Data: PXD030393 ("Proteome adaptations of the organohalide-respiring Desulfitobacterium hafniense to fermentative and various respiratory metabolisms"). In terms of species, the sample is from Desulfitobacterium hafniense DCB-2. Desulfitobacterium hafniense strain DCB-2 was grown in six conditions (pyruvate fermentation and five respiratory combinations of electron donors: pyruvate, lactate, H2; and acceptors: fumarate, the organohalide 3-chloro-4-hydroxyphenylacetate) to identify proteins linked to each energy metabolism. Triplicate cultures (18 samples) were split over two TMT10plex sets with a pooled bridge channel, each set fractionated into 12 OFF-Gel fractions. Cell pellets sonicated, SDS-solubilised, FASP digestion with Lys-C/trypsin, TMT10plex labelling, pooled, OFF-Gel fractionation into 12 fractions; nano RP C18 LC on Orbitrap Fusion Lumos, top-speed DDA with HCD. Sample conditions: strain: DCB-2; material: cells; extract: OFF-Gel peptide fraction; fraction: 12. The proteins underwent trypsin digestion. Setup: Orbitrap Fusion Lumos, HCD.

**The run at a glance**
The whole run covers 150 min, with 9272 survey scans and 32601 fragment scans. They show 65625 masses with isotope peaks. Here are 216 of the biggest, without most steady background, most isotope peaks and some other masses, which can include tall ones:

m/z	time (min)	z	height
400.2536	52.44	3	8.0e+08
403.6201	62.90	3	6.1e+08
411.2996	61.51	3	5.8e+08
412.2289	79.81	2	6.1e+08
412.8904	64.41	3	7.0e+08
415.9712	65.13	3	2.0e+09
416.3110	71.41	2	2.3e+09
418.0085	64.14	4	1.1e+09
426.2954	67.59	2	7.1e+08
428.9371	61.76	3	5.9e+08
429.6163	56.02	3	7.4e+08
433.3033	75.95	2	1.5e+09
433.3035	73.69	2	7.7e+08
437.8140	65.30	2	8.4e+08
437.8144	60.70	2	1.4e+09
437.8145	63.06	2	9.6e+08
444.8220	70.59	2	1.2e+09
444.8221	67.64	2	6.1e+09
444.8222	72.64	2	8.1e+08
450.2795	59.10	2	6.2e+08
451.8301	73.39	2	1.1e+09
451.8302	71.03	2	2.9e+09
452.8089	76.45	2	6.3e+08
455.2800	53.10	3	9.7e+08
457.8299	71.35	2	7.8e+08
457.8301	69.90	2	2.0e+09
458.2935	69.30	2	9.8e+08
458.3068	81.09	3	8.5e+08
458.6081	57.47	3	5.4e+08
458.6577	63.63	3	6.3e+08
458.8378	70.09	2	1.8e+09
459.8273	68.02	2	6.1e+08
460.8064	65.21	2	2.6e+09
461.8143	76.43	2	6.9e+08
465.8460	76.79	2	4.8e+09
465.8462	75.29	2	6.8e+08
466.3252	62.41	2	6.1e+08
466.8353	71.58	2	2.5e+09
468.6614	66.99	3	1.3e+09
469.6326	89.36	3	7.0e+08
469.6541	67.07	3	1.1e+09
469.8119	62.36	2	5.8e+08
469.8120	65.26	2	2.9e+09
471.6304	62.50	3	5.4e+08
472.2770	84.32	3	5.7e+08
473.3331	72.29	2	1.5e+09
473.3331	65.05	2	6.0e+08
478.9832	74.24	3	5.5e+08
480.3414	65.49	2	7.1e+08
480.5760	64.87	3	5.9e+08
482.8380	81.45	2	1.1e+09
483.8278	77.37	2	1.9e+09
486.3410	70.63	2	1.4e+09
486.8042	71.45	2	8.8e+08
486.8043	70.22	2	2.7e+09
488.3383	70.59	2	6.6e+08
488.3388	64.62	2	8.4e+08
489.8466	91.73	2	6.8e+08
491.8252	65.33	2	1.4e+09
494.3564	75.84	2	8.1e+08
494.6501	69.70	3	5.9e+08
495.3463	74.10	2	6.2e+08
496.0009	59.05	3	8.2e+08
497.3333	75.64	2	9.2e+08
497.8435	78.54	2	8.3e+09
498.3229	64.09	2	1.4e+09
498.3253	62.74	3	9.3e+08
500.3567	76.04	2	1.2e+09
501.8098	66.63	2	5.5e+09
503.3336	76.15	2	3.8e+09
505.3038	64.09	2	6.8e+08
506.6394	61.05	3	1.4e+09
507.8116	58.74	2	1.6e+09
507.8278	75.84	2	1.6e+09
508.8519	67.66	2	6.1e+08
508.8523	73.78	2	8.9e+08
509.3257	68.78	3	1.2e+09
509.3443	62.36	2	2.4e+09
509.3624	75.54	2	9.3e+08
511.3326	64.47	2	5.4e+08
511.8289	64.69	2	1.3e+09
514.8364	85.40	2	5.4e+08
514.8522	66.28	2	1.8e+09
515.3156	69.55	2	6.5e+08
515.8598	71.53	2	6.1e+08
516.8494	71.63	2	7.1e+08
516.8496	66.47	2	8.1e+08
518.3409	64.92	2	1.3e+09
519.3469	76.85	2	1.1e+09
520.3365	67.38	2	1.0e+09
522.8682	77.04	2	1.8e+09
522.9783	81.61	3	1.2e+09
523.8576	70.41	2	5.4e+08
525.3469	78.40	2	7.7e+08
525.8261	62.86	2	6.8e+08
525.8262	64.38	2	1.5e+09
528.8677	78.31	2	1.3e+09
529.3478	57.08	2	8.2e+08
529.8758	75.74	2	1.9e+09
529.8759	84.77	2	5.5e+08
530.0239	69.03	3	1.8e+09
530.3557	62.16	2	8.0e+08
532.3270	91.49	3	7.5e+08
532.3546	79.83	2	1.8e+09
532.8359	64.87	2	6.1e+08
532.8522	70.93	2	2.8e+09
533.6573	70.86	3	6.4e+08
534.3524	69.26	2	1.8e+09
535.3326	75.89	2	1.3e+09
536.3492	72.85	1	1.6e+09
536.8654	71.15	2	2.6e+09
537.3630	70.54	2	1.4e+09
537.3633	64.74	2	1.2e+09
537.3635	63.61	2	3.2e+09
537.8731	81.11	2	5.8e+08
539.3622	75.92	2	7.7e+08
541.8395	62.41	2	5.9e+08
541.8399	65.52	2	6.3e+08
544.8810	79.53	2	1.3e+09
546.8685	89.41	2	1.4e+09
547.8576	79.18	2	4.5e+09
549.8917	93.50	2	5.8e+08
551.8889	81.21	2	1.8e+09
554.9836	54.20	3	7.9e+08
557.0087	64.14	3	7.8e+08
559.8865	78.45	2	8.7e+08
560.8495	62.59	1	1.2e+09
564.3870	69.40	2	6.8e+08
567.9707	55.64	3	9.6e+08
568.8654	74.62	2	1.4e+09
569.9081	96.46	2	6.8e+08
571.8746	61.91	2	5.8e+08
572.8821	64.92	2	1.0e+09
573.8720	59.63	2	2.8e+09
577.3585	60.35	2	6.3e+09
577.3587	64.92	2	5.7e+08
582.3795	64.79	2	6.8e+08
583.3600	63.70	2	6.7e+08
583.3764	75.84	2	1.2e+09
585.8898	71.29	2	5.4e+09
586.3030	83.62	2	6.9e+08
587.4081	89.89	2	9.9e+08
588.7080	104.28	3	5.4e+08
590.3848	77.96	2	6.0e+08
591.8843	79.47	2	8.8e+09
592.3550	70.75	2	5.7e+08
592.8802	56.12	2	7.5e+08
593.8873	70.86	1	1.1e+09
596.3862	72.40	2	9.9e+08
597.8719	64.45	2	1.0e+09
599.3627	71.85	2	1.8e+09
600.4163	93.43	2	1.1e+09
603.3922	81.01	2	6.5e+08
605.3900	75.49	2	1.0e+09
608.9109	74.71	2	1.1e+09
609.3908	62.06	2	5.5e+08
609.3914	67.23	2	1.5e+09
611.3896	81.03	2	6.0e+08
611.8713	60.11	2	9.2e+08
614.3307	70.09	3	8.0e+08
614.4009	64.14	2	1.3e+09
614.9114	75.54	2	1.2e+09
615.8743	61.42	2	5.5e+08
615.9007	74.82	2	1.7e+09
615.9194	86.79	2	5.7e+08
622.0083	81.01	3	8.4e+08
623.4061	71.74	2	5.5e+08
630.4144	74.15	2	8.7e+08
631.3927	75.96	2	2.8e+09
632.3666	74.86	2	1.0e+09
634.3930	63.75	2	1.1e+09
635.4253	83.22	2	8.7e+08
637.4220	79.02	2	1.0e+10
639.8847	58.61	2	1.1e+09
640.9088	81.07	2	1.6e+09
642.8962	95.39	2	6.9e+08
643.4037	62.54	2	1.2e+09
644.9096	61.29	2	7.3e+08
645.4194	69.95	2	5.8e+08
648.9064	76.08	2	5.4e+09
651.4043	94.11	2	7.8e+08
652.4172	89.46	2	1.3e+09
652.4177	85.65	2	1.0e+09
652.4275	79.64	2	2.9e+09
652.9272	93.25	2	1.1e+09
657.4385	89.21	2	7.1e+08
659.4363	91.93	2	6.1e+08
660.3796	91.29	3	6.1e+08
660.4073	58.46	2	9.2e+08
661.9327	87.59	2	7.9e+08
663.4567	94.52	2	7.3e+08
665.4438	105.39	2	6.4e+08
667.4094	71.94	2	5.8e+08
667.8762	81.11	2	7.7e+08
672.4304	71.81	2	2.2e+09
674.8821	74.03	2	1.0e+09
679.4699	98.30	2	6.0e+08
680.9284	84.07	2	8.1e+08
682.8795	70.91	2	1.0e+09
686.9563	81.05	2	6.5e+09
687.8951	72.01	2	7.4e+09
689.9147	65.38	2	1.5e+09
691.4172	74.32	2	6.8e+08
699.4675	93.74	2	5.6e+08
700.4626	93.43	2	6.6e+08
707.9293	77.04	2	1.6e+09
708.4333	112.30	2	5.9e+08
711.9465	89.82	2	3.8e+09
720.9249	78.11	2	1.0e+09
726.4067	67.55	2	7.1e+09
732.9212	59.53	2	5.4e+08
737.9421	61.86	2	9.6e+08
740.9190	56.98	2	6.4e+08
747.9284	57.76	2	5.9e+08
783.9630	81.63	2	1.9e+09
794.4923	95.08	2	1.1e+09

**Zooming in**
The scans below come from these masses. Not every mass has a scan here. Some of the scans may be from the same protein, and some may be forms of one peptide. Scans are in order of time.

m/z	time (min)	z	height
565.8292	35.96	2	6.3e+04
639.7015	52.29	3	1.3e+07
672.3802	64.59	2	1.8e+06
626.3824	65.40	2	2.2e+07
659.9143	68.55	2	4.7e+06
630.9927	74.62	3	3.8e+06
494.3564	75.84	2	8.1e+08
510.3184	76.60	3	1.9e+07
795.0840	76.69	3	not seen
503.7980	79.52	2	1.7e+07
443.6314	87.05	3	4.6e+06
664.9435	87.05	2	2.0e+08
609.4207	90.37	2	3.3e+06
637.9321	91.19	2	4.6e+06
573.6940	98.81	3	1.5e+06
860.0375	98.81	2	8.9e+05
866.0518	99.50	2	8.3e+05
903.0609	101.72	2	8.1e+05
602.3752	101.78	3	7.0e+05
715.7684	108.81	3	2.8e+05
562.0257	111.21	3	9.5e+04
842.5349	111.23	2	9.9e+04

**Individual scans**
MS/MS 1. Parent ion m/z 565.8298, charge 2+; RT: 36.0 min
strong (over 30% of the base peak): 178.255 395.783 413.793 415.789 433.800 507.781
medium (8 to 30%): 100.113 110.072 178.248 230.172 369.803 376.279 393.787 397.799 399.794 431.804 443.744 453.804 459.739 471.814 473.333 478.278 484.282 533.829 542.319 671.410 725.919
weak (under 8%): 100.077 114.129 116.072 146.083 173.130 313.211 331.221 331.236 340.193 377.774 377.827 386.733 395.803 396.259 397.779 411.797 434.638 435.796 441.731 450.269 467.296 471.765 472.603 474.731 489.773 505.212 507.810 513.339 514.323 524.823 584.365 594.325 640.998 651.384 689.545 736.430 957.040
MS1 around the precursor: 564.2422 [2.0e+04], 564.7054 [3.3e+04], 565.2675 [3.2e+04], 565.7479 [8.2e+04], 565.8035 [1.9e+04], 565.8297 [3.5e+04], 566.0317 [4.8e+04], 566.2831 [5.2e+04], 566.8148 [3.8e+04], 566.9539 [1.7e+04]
Fragment ions: nothing assigned
Proposed sequence: unassigned

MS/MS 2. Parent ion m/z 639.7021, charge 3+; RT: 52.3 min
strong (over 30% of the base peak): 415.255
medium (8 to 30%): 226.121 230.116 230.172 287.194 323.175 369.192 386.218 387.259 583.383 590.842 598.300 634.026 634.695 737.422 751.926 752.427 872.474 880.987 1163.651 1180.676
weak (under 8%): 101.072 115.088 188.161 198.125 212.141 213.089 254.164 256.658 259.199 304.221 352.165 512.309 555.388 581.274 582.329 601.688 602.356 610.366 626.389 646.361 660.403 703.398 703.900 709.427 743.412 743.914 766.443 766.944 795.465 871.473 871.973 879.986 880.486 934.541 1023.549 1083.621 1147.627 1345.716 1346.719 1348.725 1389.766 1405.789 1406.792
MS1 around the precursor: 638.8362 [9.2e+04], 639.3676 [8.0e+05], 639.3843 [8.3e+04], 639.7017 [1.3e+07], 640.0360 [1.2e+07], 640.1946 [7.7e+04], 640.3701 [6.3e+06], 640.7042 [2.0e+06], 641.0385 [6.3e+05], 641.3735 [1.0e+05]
Fragment ions: 230.116 y2; 386.218 y3; 598.300 y5; 1083.621 y8; 1180.676 y9; 590.842 y9²⁺; 1405.789 y11; 703.398 y11²⁺; 751.926 y12²⁺; 287.194 b1; 415.255 b2; 512.309 b3; 737.422 b5; 660.403 b9²⁺; 766.443 b11²⁺; 213.089 y2-NH3; 369.192 y3-NH3; 581.274 y5-NH3; 1163.651 y9-NH3; 582.329 y9-NH3²⁺; 646.361 y10-NH3²⁺; 743.412 y12-NH3²⁺; 259.199 a1; 387.259 a2; 709.427 a5; 634.026 precursor-NH3³⁺; 198.125 int(QP-CO); 226.121 int(QP); 254.164 int(RP); 323.175 int(QPP); 583.383 int(PGAK(tmt)); 795.465 int(PGAK(tmt)PD); 101.072 imm(Q); 230.172 intact tag; 703.900 y11²⁺ 13C; 743.914 y12-NH3²⁺ 13C; 752.427 y12²⁺ 13C; 766.944 b11²⁺ 13C; 1406.792 y11 13C
Proposed sequence: (tmt)-GQPPQPGAK(tmt)PDRPN, firm, 99%
Source protein: Dockerin type 1 (Dhaf_2307, B8FTA4)

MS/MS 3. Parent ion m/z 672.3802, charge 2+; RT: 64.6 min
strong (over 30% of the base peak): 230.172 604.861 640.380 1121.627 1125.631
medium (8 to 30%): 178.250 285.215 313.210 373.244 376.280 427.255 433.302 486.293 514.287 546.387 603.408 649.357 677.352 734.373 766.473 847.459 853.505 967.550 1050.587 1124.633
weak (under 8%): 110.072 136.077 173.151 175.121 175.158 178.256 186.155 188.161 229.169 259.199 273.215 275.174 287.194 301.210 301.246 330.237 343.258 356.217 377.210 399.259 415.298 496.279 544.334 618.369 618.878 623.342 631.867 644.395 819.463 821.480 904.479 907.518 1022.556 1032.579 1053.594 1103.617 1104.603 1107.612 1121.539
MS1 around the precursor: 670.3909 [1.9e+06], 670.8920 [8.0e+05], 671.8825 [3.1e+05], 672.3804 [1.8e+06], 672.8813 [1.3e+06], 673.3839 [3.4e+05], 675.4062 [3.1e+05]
Fragment ions: 376.280 y1; 433.302 y2; 546.387 y3; 603.408 y4; 766.473 y5; 853.505 y6; 427.255 y6²⁺; 967.550 y7; 377.210 b1; 514.287 b3-CH4SO; 677.352 b4-CH4SO; 734.373 b5-CH4SO; 847.459 b6-CH4SO; 904.479 b7-CH4SO; 640.380 precursor-CH4SO²⁺; 136.077 imm(Y); 230.172 intact tag
Proposed sequence: (tmt)-M(ox)NSYGLGK(tmt), firm, 99%
Source protein: HTH-type transcriptional regulatory protein TyrR (Dhaf_1326, B8G264)

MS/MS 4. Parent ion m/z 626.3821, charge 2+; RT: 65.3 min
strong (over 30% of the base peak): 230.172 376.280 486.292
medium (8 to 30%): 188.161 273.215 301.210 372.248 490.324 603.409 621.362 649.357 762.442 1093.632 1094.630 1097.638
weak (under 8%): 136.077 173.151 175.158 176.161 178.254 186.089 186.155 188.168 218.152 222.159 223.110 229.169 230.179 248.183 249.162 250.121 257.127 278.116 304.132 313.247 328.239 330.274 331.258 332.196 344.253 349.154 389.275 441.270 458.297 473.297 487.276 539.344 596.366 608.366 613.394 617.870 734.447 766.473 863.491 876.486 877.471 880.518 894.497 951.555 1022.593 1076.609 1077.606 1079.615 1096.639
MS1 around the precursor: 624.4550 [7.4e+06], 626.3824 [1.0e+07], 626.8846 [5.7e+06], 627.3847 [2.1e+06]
Fragment ions: 376.280 y1; 490.324 y2; 603.409 y3; 766.473 y4; 880.518 y5; 951.555 y6; 301.210 b1; 372.248 b2; 486.292 b3; 649.357 b4; 762.442 b5; 876.486 b6; 473.297 y2-NH3; 863.491 y5-NH3; 273.215 a1; 344.253 a2; 458.297 a3; 621.362 a4; 734.447 a5; 617.870 precursor-NH3²⁺; 186.089 int(AN); 250.121 int(NY-CO); 278.116 int(NY); 349.154 int(ANY); 136.077 imm(Y); 230.172 intact tag
Proposed sequence: (tmt)-AANYINK(tmt), firm, 99%
Source protein: Prokaryotic membrane lipoprotein lipid attachment site profile (Dhaf_0273, B8G0S2)

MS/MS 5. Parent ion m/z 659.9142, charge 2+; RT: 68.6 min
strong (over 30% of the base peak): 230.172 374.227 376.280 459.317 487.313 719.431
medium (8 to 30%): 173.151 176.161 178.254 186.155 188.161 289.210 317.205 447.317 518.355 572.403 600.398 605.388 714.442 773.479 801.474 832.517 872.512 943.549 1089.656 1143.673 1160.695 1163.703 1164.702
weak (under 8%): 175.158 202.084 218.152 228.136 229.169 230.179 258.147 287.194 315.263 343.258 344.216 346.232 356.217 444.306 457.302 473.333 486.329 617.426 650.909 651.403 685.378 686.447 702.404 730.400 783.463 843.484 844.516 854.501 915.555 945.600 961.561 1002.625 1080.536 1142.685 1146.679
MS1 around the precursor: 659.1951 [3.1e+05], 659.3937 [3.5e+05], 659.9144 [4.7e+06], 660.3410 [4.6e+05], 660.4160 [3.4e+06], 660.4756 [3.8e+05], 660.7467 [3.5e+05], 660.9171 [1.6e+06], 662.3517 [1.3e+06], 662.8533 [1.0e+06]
Fragment ions: 376.280 y1; 447.317 y2; 518.355 y3; 605.388 y4; 719.431 y5; 832.517 y6; 945.600 y7; 1002.625 y8; 317.205 b1; 374.227 b2; 487.313 b3; 600.398 b4; 714.442 b5; 801.474 b6; 872.512 b7; 943.549 b8; 702.404 y5-NH3; 356.217 b2-H2O; 783.463 b6-H2O; 854.501 b7-H2O; 289.210 a1; 346.232 a2; 459.317 a3; 572.403 a4; 686.447 a5; 773.479 a6; 844.516 a7; 915.555 a8; 650.909 precursor-H2O²⁺; 651.403 precursor-NH3²⁺; 202.084 int(NS); 228.136 int(IN); 230.172 intact tag
Proposed sequence: (tmt)-SGLINSAAK(tmt), firm, 99%
Source protein: Uncharacterized protein (Dhaf_0628, B8FV48)

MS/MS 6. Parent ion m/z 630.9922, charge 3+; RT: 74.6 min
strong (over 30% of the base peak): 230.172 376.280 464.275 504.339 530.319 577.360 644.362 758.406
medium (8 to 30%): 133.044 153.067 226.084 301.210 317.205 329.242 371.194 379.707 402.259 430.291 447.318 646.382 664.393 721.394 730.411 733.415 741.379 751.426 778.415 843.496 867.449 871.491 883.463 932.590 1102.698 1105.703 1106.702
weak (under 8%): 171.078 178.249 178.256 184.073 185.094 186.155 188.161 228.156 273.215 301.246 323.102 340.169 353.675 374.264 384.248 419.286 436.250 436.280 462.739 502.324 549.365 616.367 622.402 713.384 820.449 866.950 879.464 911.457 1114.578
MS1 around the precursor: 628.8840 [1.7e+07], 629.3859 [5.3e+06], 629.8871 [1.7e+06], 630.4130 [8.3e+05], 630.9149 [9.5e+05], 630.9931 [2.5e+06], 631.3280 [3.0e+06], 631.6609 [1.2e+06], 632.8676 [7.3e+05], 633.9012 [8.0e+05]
Fragment ions: 376.280 y1; 447.318 y2; 504.339 y3; 721.394 y5; 778.415 y6; 879.464 y7; 317.205 b1; 464.275 b2; 577.360 b3; 664.393 b4; 751.426 b5; 911.457 b6; 430.291 y2-NH3; 646.382 b4-H2O; 733.415 b5-H2O; 436.280 a2; 549.365 a3; 883.463 a6; 133.044 imm(C(cam)); 230.172 intact tag
Proposed sequence: (tmt)-SFLSSC(cam)TTGGC(cam)GAK(tmt), firm, 99%
Source protein: Selenide, water dikinase (selD, B8FWU2)

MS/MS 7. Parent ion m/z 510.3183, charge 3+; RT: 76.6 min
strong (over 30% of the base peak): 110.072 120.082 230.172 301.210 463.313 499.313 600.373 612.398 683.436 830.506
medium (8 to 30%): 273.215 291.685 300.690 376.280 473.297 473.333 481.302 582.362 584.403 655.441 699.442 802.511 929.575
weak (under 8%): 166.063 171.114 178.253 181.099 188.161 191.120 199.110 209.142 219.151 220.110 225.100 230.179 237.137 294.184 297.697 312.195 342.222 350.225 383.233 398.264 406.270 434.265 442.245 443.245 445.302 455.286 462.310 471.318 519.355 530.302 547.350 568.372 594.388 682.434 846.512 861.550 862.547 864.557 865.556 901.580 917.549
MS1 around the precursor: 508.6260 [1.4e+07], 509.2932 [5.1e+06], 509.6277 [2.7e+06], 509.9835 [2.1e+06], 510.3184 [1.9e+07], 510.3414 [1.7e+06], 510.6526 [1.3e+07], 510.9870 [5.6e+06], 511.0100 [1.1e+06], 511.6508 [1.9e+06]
Fragment ions: 376.280 y1; 463.313 y2; 600.373 y3; 300.690 y3²⁺; 699.442 y4; 350.225 y4²⁺; 846.512 y5; 917.549 y6; 301.210 b1; 398.264 b2; 499.313 b3; 612.398 b4; 683.436 b5; 830.506 b6; 929.575 b7; 445.302 y2-H2O; 582.362 y3-H2O; 291.685 y3-H2O²⁺; 481.302 b3-H2O; 594.388 b4-H2O; 273.215 a1; 471.318 a3; 584.403 a4; 655.441 a5; 802.511 a6; 901.580 a7; 171.114 int(PT-CO); 181.099 int(PT-H2O); 199.110 int(PT); 209.142 int(VH-CO); 225.100 int(HS); 237.137 int(VH); 294.184 int(PTI-H2O); 312.195 int(PTI); 383.233 int(PTIA); 530.302 int(PTIAF); 110.072 imm(H); 120.082 imm(F); 230.172 intact tag
Proposed sequence: (tmt)-APTIAFVHSK(tmt), firm, 99%
Source protein: Prokaryotic membrane lipoprotein lipid attachment site profile (Dhaf_0273, B8G0S2)

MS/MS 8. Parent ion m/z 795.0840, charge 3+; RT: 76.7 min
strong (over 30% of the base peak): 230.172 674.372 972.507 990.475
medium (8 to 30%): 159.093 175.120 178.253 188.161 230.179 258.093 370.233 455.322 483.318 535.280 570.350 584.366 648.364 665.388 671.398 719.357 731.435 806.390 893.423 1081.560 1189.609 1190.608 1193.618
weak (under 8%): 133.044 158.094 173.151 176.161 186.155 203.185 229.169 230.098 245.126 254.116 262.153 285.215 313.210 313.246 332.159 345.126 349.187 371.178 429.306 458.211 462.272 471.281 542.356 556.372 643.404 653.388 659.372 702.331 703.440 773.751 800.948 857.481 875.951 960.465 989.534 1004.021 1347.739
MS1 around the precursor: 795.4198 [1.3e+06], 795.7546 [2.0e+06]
Fragment ions: 175.120 y1; 262.153 y2; 349.187 y3; 462.272 y4; 719.357 y6; 806.390 y7; 893.423 y8; 990.475 y9; 1347.739 y10; 674.372 y10²⁺; 1004.021 y16²⁺; 158.094 y1-NH3; 245.126 y2-NH3; 332.159 y3-NH3; 702.331 y6-NH3; 370.233 b2-CH4SO; 483.318 b3-CH4SO; 570.350 b4-CH4SO; 671.398 b5-CH4SO; 857.481 b6-CH4SO; 972.507 b7-CH4SO; 773.751 precursor-CH4SO³⁺; 345.126 int(SPC(cam)); 371.178 int(PC(cam)L); 458.211 int(SPC(cam)L); 542.356 int(K(tmt)PS); 133.044 imm(C(cam)); 159.093 imm(W); 230.172 intact tag
Proposed sequence: (tmt)-M(ox)GLSTWDK(tmt)PSSPC(cam)LSSR, firm, 98%
Source protein: ExsB family protein (Dhaf_1385, B8G2C3)

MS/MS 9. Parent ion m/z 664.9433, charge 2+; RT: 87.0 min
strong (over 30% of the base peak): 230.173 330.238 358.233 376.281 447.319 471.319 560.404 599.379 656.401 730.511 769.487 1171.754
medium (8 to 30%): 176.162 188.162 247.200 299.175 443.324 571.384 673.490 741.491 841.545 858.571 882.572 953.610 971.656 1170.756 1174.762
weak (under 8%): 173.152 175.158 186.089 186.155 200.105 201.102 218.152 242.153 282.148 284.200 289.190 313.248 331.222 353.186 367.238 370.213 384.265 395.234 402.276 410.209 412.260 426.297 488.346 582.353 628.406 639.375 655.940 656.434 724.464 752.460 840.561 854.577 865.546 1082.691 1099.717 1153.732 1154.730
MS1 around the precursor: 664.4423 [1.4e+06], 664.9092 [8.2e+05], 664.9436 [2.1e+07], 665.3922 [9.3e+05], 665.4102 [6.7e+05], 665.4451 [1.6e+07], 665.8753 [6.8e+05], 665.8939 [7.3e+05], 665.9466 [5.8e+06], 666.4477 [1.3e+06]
Fragment ions: 376.281 y1; 447.319 y2; 560.404 y3; 673.490 y4; 730.511 y5; 858.571 y6; 971.656 y7; 358.233 b1; 471.319 b2; 599.379 b3; 656.401 b4; 769.487 b5; 882.572 b6; 953.610 b7; 841.545 y6-NH3; 582.353 b3-NH3; 639.375 b4-NH3; 752.460 b5-NH3; 865.546 b6-NH3; 330.238 a1; 443.324 a2; 571.384 a3; 628.406 a4; 741.491 a5; 854.577 a6; 655.940 precursor-H2O²⁺; 656.434 precursor-NH3²⁺; 186.089 int(QG); 242.153 int(LQ); 284.200 int(GIL); 299.175 int(LQG); 412.260 int(LQGI); 230.173 intact tag
Proposed sequence: (tmt)-QLQGILAK(tmt), firm, 99%
Source protein: Protein GrpE (grpE, B8FUN5)

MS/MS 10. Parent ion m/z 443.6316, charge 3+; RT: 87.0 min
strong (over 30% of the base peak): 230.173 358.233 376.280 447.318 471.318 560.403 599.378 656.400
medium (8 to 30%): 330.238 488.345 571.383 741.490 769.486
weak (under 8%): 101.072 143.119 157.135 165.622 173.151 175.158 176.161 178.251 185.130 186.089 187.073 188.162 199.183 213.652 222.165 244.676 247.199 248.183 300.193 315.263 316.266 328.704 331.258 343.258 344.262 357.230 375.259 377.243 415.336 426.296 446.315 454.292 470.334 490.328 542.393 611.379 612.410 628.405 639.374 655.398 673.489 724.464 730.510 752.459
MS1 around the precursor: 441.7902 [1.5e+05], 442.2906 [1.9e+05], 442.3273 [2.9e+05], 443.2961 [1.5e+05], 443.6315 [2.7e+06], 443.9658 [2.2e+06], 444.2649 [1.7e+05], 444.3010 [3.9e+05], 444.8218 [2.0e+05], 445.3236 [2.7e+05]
Same neutral mass as scan 9, at another charge and at about the same time. Shared peaks include scan 9's b3, b4, b5, y1, y2, y3, y4 and y5.
Fragment ions: 376.280 y1; 447.318 y2; 560.403 y3; 673.489 y4; 730.510 y5; 358.233 b1; 471.318 b2; 599.378 b3; 656.400 b4; 769.486 b5; 542.393 y3-H2O; 454.292 b2-NH3; 639.374 b4-NH3; 752.459 b5-NH3; 330.238 a1; 571.383 a3; 628.405 a4; 741.490 a5; 157.135 int(LA-CO); 185.130 int(LA); 186.089 int(QG); 101.072 imm(Q); 230.173 intact tag
Proposed sequence: (tmt)-QLQGILAK(tmt), firm, 99%
Source protein: Protein GrpE (grpE, B8FUN5)

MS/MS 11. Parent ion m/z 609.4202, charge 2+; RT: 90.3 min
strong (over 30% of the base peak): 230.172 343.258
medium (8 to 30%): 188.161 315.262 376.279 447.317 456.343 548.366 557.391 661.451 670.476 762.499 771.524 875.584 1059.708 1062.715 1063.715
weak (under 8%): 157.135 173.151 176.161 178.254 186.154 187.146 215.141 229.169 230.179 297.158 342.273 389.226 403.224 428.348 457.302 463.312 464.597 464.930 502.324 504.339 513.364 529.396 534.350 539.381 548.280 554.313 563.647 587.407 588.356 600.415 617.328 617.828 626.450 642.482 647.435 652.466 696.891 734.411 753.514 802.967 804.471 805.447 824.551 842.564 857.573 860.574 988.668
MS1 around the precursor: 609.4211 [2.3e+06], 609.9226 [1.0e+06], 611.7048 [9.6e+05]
Fragment ions: 376.279 y1; 447.317 y2; 548.366 y3; 661.451 y4; 762.499 y5; 875.584 y6; 343.258 b1; 456.343 b2; 557.391 b3; 670.476 b4; 771.524 b5; 842.564 b6; 857.573 y6-H2O; 539.381 b3-H2O; 652.466 b4-H2O; 753.514 b5-H2O; 824.551 b6-H2O; 315.262 a1; 428.348 a2; 529.396 a3; 642.482 a4; 600.415 precursor-H2O²⁺; 187.146 int(LT-CO); 215.141 int(LT); 230.172 intact tag
Proposed sequence: (tmt)-ILTITAK(tmt), firm, 99%
Source protein: Uncharacterized protein (Dhaf_0628, B8FV48)

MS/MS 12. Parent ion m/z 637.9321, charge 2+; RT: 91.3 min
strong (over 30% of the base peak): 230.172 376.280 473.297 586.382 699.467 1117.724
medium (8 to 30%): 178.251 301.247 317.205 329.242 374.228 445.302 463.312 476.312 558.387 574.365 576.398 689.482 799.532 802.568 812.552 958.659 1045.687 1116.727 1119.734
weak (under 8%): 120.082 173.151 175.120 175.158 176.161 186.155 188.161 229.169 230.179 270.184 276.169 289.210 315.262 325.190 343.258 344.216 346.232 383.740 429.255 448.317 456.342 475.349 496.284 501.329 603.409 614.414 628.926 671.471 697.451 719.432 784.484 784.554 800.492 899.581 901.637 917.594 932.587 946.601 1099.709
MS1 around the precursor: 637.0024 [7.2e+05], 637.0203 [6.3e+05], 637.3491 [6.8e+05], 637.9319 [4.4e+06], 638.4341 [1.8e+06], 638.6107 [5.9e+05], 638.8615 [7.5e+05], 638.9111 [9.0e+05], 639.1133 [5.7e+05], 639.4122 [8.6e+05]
Fragment ions: 376.280 y1; 463.312 y2; 576.398 y3; 689.482 y4; 802.568 y5; 901.637 y6; 958.659 y7; 317.205 b1; 374.228 b2; 473.297 b3; 586.382 b4; 699.467 b5; 812.552 b6; 899.581 b7; 558.387 y3-H2O; 671.471 y4-H2O; 784.554 y5-H2O; 289.210 a1; 346.232 a2; 445.302 a3; 628.926 precursor-H2O²⁺; 270.184 int(GVL); 230.172 intact tag
Proposed sequence: (tmt)-SGVLLLSK(tmt), firm, 99%
Source protein: Uncharacterized protein (Dhaf_0628, B8FV48)
Probable second peptide in the scan: (tmt)-VFPVQVK(tmt), charge 2, m/z 637.92; its peaks: 475.349 y2; 476.312 b2; 603.409 y3; 799.532 y5; 800.492 b5; 946.601 y6

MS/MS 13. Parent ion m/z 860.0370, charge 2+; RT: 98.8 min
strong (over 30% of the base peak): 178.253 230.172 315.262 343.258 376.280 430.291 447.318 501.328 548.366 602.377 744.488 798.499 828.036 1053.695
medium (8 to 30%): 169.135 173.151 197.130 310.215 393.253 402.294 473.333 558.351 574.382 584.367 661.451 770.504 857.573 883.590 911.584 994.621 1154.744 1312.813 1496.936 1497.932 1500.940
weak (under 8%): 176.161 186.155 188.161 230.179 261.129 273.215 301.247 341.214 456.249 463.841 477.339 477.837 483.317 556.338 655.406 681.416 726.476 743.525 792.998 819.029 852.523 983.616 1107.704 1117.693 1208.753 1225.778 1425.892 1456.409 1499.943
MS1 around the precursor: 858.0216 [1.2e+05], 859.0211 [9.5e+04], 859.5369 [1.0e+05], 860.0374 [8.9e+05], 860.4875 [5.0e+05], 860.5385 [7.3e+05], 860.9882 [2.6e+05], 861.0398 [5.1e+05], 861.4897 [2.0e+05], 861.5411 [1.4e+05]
Fragment ions: 376.280 y1; 447.318 y2; 548.366 y3; 661.451 y4; 1117.693 y8; 343.258 b1; 430.291 b2; 501.328 b3; 602.377 b4; 798.499 b6; 911.584 b7; 744.488 y5-CH4SO; 857.573 y6-CH4SO; 1053.695 y8-CH4SO; 1154.744 y9-CH4SO; 1225.778 y10-CH4SO; 1312.813 y11-CH4SO; 483.317 b3-H2O; 584.367 b4-H2O; 681.416 b5-H2O; 994.621 b8-CH4SO; 1107.704 b9-CH4SO; 1208.753 b10-CH4SO; 315.262 a1; 402.294 a2; 473.333 a3; 574.382 a4; 770.504 a6; 883.590 a7; 828.036 precursor-CH4SO²⁺; 169.135 int(PV-CO); 197.130 int(PV); 261.129 int(IM(ox)); 310.215 int(PVI); 230.172 intact tag
Proposed sequence: (tmt)-ISATPVIM(ox)LTAK(tmt), firm, 99%
Source protein: Stage 0 sporulation protein A homolog (Dhaf_1367, B8G2A5)

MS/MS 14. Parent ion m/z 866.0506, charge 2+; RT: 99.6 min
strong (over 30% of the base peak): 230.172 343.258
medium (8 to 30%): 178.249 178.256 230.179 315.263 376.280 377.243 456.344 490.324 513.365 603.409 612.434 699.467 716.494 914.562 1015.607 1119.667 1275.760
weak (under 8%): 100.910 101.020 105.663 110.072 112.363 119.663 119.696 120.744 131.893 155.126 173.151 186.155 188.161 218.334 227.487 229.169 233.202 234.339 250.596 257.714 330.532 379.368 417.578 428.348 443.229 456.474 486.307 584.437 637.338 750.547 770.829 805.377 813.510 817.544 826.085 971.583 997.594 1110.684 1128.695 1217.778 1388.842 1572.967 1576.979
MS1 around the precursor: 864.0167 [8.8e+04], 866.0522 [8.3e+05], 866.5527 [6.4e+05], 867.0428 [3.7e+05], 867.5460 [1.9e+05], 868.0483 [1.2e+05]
Fragment ions: 376.280 y1; 490.324 y2; 603.409 y3; 716.494 y4; 817.544 y5; 1119.667 y8; 1275.760 y10; 1388.842 y11; 343.258 b1; 456.344 b2; 513.365 b3; 612.434 b4; 699.467 b5; 813.510 b6; 914.562 b7; 1015.607 b8; 1128.695 b9; 997.594 b8-H2O; 1110.684 b9-H2O; 315.263 a1; 428.348 a2; 584.437 a4; 230.172 intact tag
Proposed sequence: (tmt)-ILGVSNTTILNK(tmt), firm, 99%
Source protein: HTH-type transcriptional regulatory protein TyrR (Dhaf_1326, B8G264)

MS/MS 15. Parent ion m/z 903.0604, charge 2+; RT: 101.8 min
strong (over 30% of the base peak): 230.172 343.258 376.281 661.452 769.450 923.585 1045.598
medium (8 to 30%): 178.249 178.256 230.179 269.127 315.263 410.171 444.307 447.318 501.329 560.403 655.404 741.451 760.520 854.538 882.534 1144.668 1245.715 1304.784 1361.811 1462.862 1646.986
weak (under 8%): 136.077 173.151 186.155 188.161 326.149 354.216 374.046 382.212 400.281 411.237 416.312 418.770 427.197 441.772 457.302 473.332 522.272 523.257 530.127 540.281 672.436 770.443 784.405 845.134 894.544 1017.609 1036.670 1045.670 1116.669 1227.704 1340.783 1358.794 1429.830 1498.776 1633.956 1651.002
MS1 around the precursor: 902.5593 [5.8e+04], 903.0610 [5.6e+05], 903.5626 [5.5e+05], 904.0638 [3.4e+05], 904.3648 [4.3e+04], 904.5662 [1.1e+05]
Fragment ions: 376.281 y1; 447.318 y2; 560.403 y3; 661.452 y4; 760.520 y5; 923.585 y6; 1036.670 y7; 1304.784 y10; 1361.811 y11; 1462.862 y12; 343.258 b1; 444.307 b2; 501.329 b3; 655.404 b5; 769.450 b6; 882.534 b7; 1045.598 b8; 1144.668 b9; 1245.715 b10; 1358.794 b11; 1429.830 b12; 1227.704 b10-H2O; 1340.783 b11-H2O; 315.263 a1; 416.312 a2; 473.332 a3; 741.451 a6; 854.538 a7; 1017.609 a8; 1116.669 a9; 894.544 precursor-NH3²⁺; 269.127 int(PGN); 326.149 int(GPGN); 382.212 int(PGNI); 136.077 imm(Y); 230.172 intact tag
Proposed sequence: (tmt)-ITGPGNIYVTLAK(tmt), firm, 99%
Source protein: Histidinol dehydrogenase (hisD, B8FP19)

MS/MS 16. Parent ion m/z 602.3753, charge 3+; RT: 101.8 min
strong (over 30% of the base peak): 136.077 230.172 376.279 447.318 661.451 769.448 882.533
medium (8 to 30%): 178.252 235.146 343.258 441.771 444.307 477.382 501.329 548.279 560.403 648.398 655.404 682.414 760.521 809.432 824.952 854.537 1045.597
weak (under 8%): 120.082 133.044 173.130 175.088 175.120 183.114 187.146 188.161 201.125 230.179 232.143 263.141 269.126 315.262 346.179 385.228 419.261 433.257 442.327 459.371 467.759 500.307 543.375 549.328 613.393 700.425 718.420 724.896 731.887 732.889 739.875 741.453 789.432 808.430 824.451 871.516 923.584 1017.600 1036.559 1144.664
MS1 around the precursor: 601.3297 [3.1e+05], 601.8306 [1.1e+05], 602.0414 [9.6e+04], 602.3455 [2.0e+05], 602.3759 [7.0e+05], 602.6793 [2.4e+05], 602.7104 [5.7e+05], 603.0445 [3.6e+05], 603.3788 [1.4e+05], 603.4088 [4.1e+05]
Same neutral mass as scan 15, at another charge and at about the same time. Shared peaks include that scan's b8, b9, y1, y2, y3, y4, y5 and y6.
Fragment ions: 376.279 y1; 447.318 y2; 560.403 y3; 661.451 y4; 760.521 y5; 923.584 y6; 343.258 b1; 444.307 b2; 501.329 b3; 655.404 b5; 769.448 b6; 882.533 b7; 1045.597 b8; 1144.664 b9; 543.375 y3-NH3; 315.262 a1; 741.453 a6; 854.537 a7; 1017.600 a8; 173.130 int(VT-CO); 183.114 int(VT-H2O); 201.125 int(VT); 235.146 int(YV-CO); 263.141 int(YV); 269.126 int(PGN); 136.077 imm(Y); 230.172 intact tag
Proposed sequence: (tmt)-ITGPGNIYVTLAK(tmt), firm, 99%
Source protein: Histidinol dehydrogenase (hisD, B8FP19)

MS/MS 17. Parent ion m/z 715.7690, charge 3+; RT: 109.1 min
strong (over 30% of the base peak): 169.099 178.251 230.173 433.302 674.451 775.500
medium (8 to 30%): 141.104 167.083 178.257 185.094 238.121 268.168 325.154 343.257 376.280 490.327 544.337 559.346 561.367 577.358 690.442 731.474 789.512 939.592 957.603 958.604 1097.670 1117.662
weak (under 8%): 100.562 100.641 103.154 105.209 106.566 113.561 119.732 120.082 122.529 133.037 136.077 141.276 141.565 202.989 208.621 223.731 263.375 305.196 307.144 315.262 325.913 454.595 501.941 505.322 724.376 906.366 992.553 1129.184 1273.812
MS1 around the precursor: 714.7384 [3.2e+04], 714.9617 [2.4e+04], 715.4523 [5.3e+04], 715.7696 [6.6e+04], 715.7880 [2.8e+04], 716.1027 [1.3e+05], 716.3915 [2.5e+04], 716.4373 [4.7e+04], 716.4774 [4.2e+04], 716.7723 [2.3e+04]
Fragment ions: nothing assigned
Proposed sequence: unknown

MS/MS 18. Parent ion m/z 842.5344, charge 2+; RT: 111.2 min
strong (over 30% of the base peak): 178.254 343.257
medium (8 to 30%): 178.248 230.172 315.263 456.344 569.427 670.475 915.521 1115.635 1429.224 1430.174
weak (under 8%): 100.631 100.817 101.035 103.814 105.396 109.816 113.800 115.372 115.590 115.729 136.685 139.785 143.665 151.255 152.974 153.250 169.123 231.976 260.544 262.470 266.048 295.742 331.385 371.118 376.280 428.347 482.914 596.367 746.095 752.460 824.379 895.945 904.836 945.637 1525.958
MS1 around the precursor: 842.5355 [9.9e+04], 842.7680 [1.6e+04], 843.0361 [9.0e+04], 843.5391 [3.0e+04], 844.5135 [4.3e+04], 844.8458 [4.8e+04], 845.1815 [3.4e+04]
Fragment ions: 376.280 y1; 596.367 y3; 752.460 y5; 915.521 y6; 1115.635 y8; 343.257 b1; 456.344 b2; 569.427 b3; 670.475 b4; 315.263 a1; 428.347 a2; 230.172 intact tag
Proposed sequence: (tmt)-IILTVYGVGYK(tmt), firm, 98%
Source protein: Stage 0 sporulation protein A homolog (Dhaf_1367, B8G2A5)

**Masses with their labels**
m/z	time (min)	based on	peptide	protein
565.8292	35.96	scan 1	unlabelled	-
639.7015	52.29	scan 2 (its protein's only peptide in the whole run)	(tmt)-GQPPQPGAK(tmt)PDRPN	Dockerin type 1 (B8FTA4) (rests on one peptide)
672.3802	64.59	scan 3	(tmt)-M(ox)NSYGLGK(tmt)	HTH-type transcriptional regulatory protein TyrR (B8G264)
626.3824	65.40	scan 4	(tmt)-AANYINK(tmt)	Prokaryotic membrane lipoprotein lipid attachment site profile (B8G0S2)
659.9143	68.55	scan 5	(tmt)-SGLINSAAK(tmt)	Uncharacterized protein (B8FV48)
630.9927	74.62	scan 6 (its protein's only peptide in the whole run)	(tmt)-SFLSSC(cam)TTGGC(cam)GAK(tmt)	selD (rests on one peptide)
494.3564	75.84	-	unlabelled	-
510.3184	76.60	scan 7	(tmt)-APTIAFVHSK(tmt)	Prokaryotic membrane lipoprotein lipid attachment site profile (B8G0S2)
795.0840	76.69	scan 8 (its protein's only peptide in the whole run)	(tmt)-M(ox)GLSTWDK(tmt)PSSPC(cam)LSSR	ExsB family protein (B8G2C3) (rests on one peptide)
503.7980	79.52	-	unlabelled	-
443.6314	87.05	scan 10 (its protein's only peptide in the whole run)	(tmt)-QLQGILAK(tmt)	grpE (rests on one peptide)
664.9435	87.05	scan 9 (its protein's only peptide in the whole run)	(tmt)-QLQGILAK(tmt)	grpE (rests on one peptide)
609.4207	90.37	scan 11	(tmt)-ILTITAK(tmt)	Uncharacterized protein (B8FV48)
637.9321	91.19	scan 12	(tmt)-SGVLLLSK(tmt)	Uncharacterized protein (B8FV48)
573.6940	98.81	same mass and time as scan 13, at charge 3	(tmt)-ISATPVIM(ox)LTAK(tmt)	Stage 0 sporulation protein A homolog (B8G2A5)
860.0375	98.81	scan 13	(tmt)-ISATPVIM(ox)LTAK(tmt)	Stage 0 sporulation protein A homolog (B8G2A5)
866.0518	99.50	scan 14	(tmt)-ILGVSNTTILNK(tmt)	HTH-type transcriptional regulatory protein TyrR (B8G264)
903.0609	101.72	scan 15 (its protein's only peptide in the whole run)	(tmt)-ITGPGNIYVTLAK(tmt)	hisD (rests on one peptide)
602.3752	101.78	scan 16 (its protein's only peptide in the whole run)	(tmt)-ITGPGNIYVTLAK(tmt)	hisD (rests on one peptide)
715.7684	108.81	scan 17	unlabelled	-
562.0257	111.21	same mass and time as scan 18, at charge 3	(tmt)-IILTVYGVGYK(tmt)	Stage 0 sporulation protein A homolog (B8G2A5)
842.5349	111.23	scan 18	(tmt)-IILTVYGVGYK(tmt)	Stage 0 sporulation protein A homolog (B8G2A5)

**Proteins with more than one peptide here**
- Scans 3 and 14: 2 peptides of HTH-type transcriptional regulatory protein TyrR (Dhaf_1326, B8G264). These scans cover residues 515-534 of its 540 residues.
- Scans 4 and 7: 2 peptides of Prokaryotic membrane lipoprotein lipid attachment site profile (Dhaf_0273, B8G0S2). These scans cover residues 85-94 and 121-127 of its 301 residues.
- Scans 5, 11 and 12: 3 peptides of Uncharacterized protein (Dhaf_0628, B8FV48). These scans cover residues 249-255, 381-388 and 463-471 of its 479 residues.
- Scans 13 and 18: 2 peptides of Stage 0 sporulation protein A homolog (Dhaf_1367, B8G2A5). These scans cover residues 69-80 and 213-223 of its 230 residues.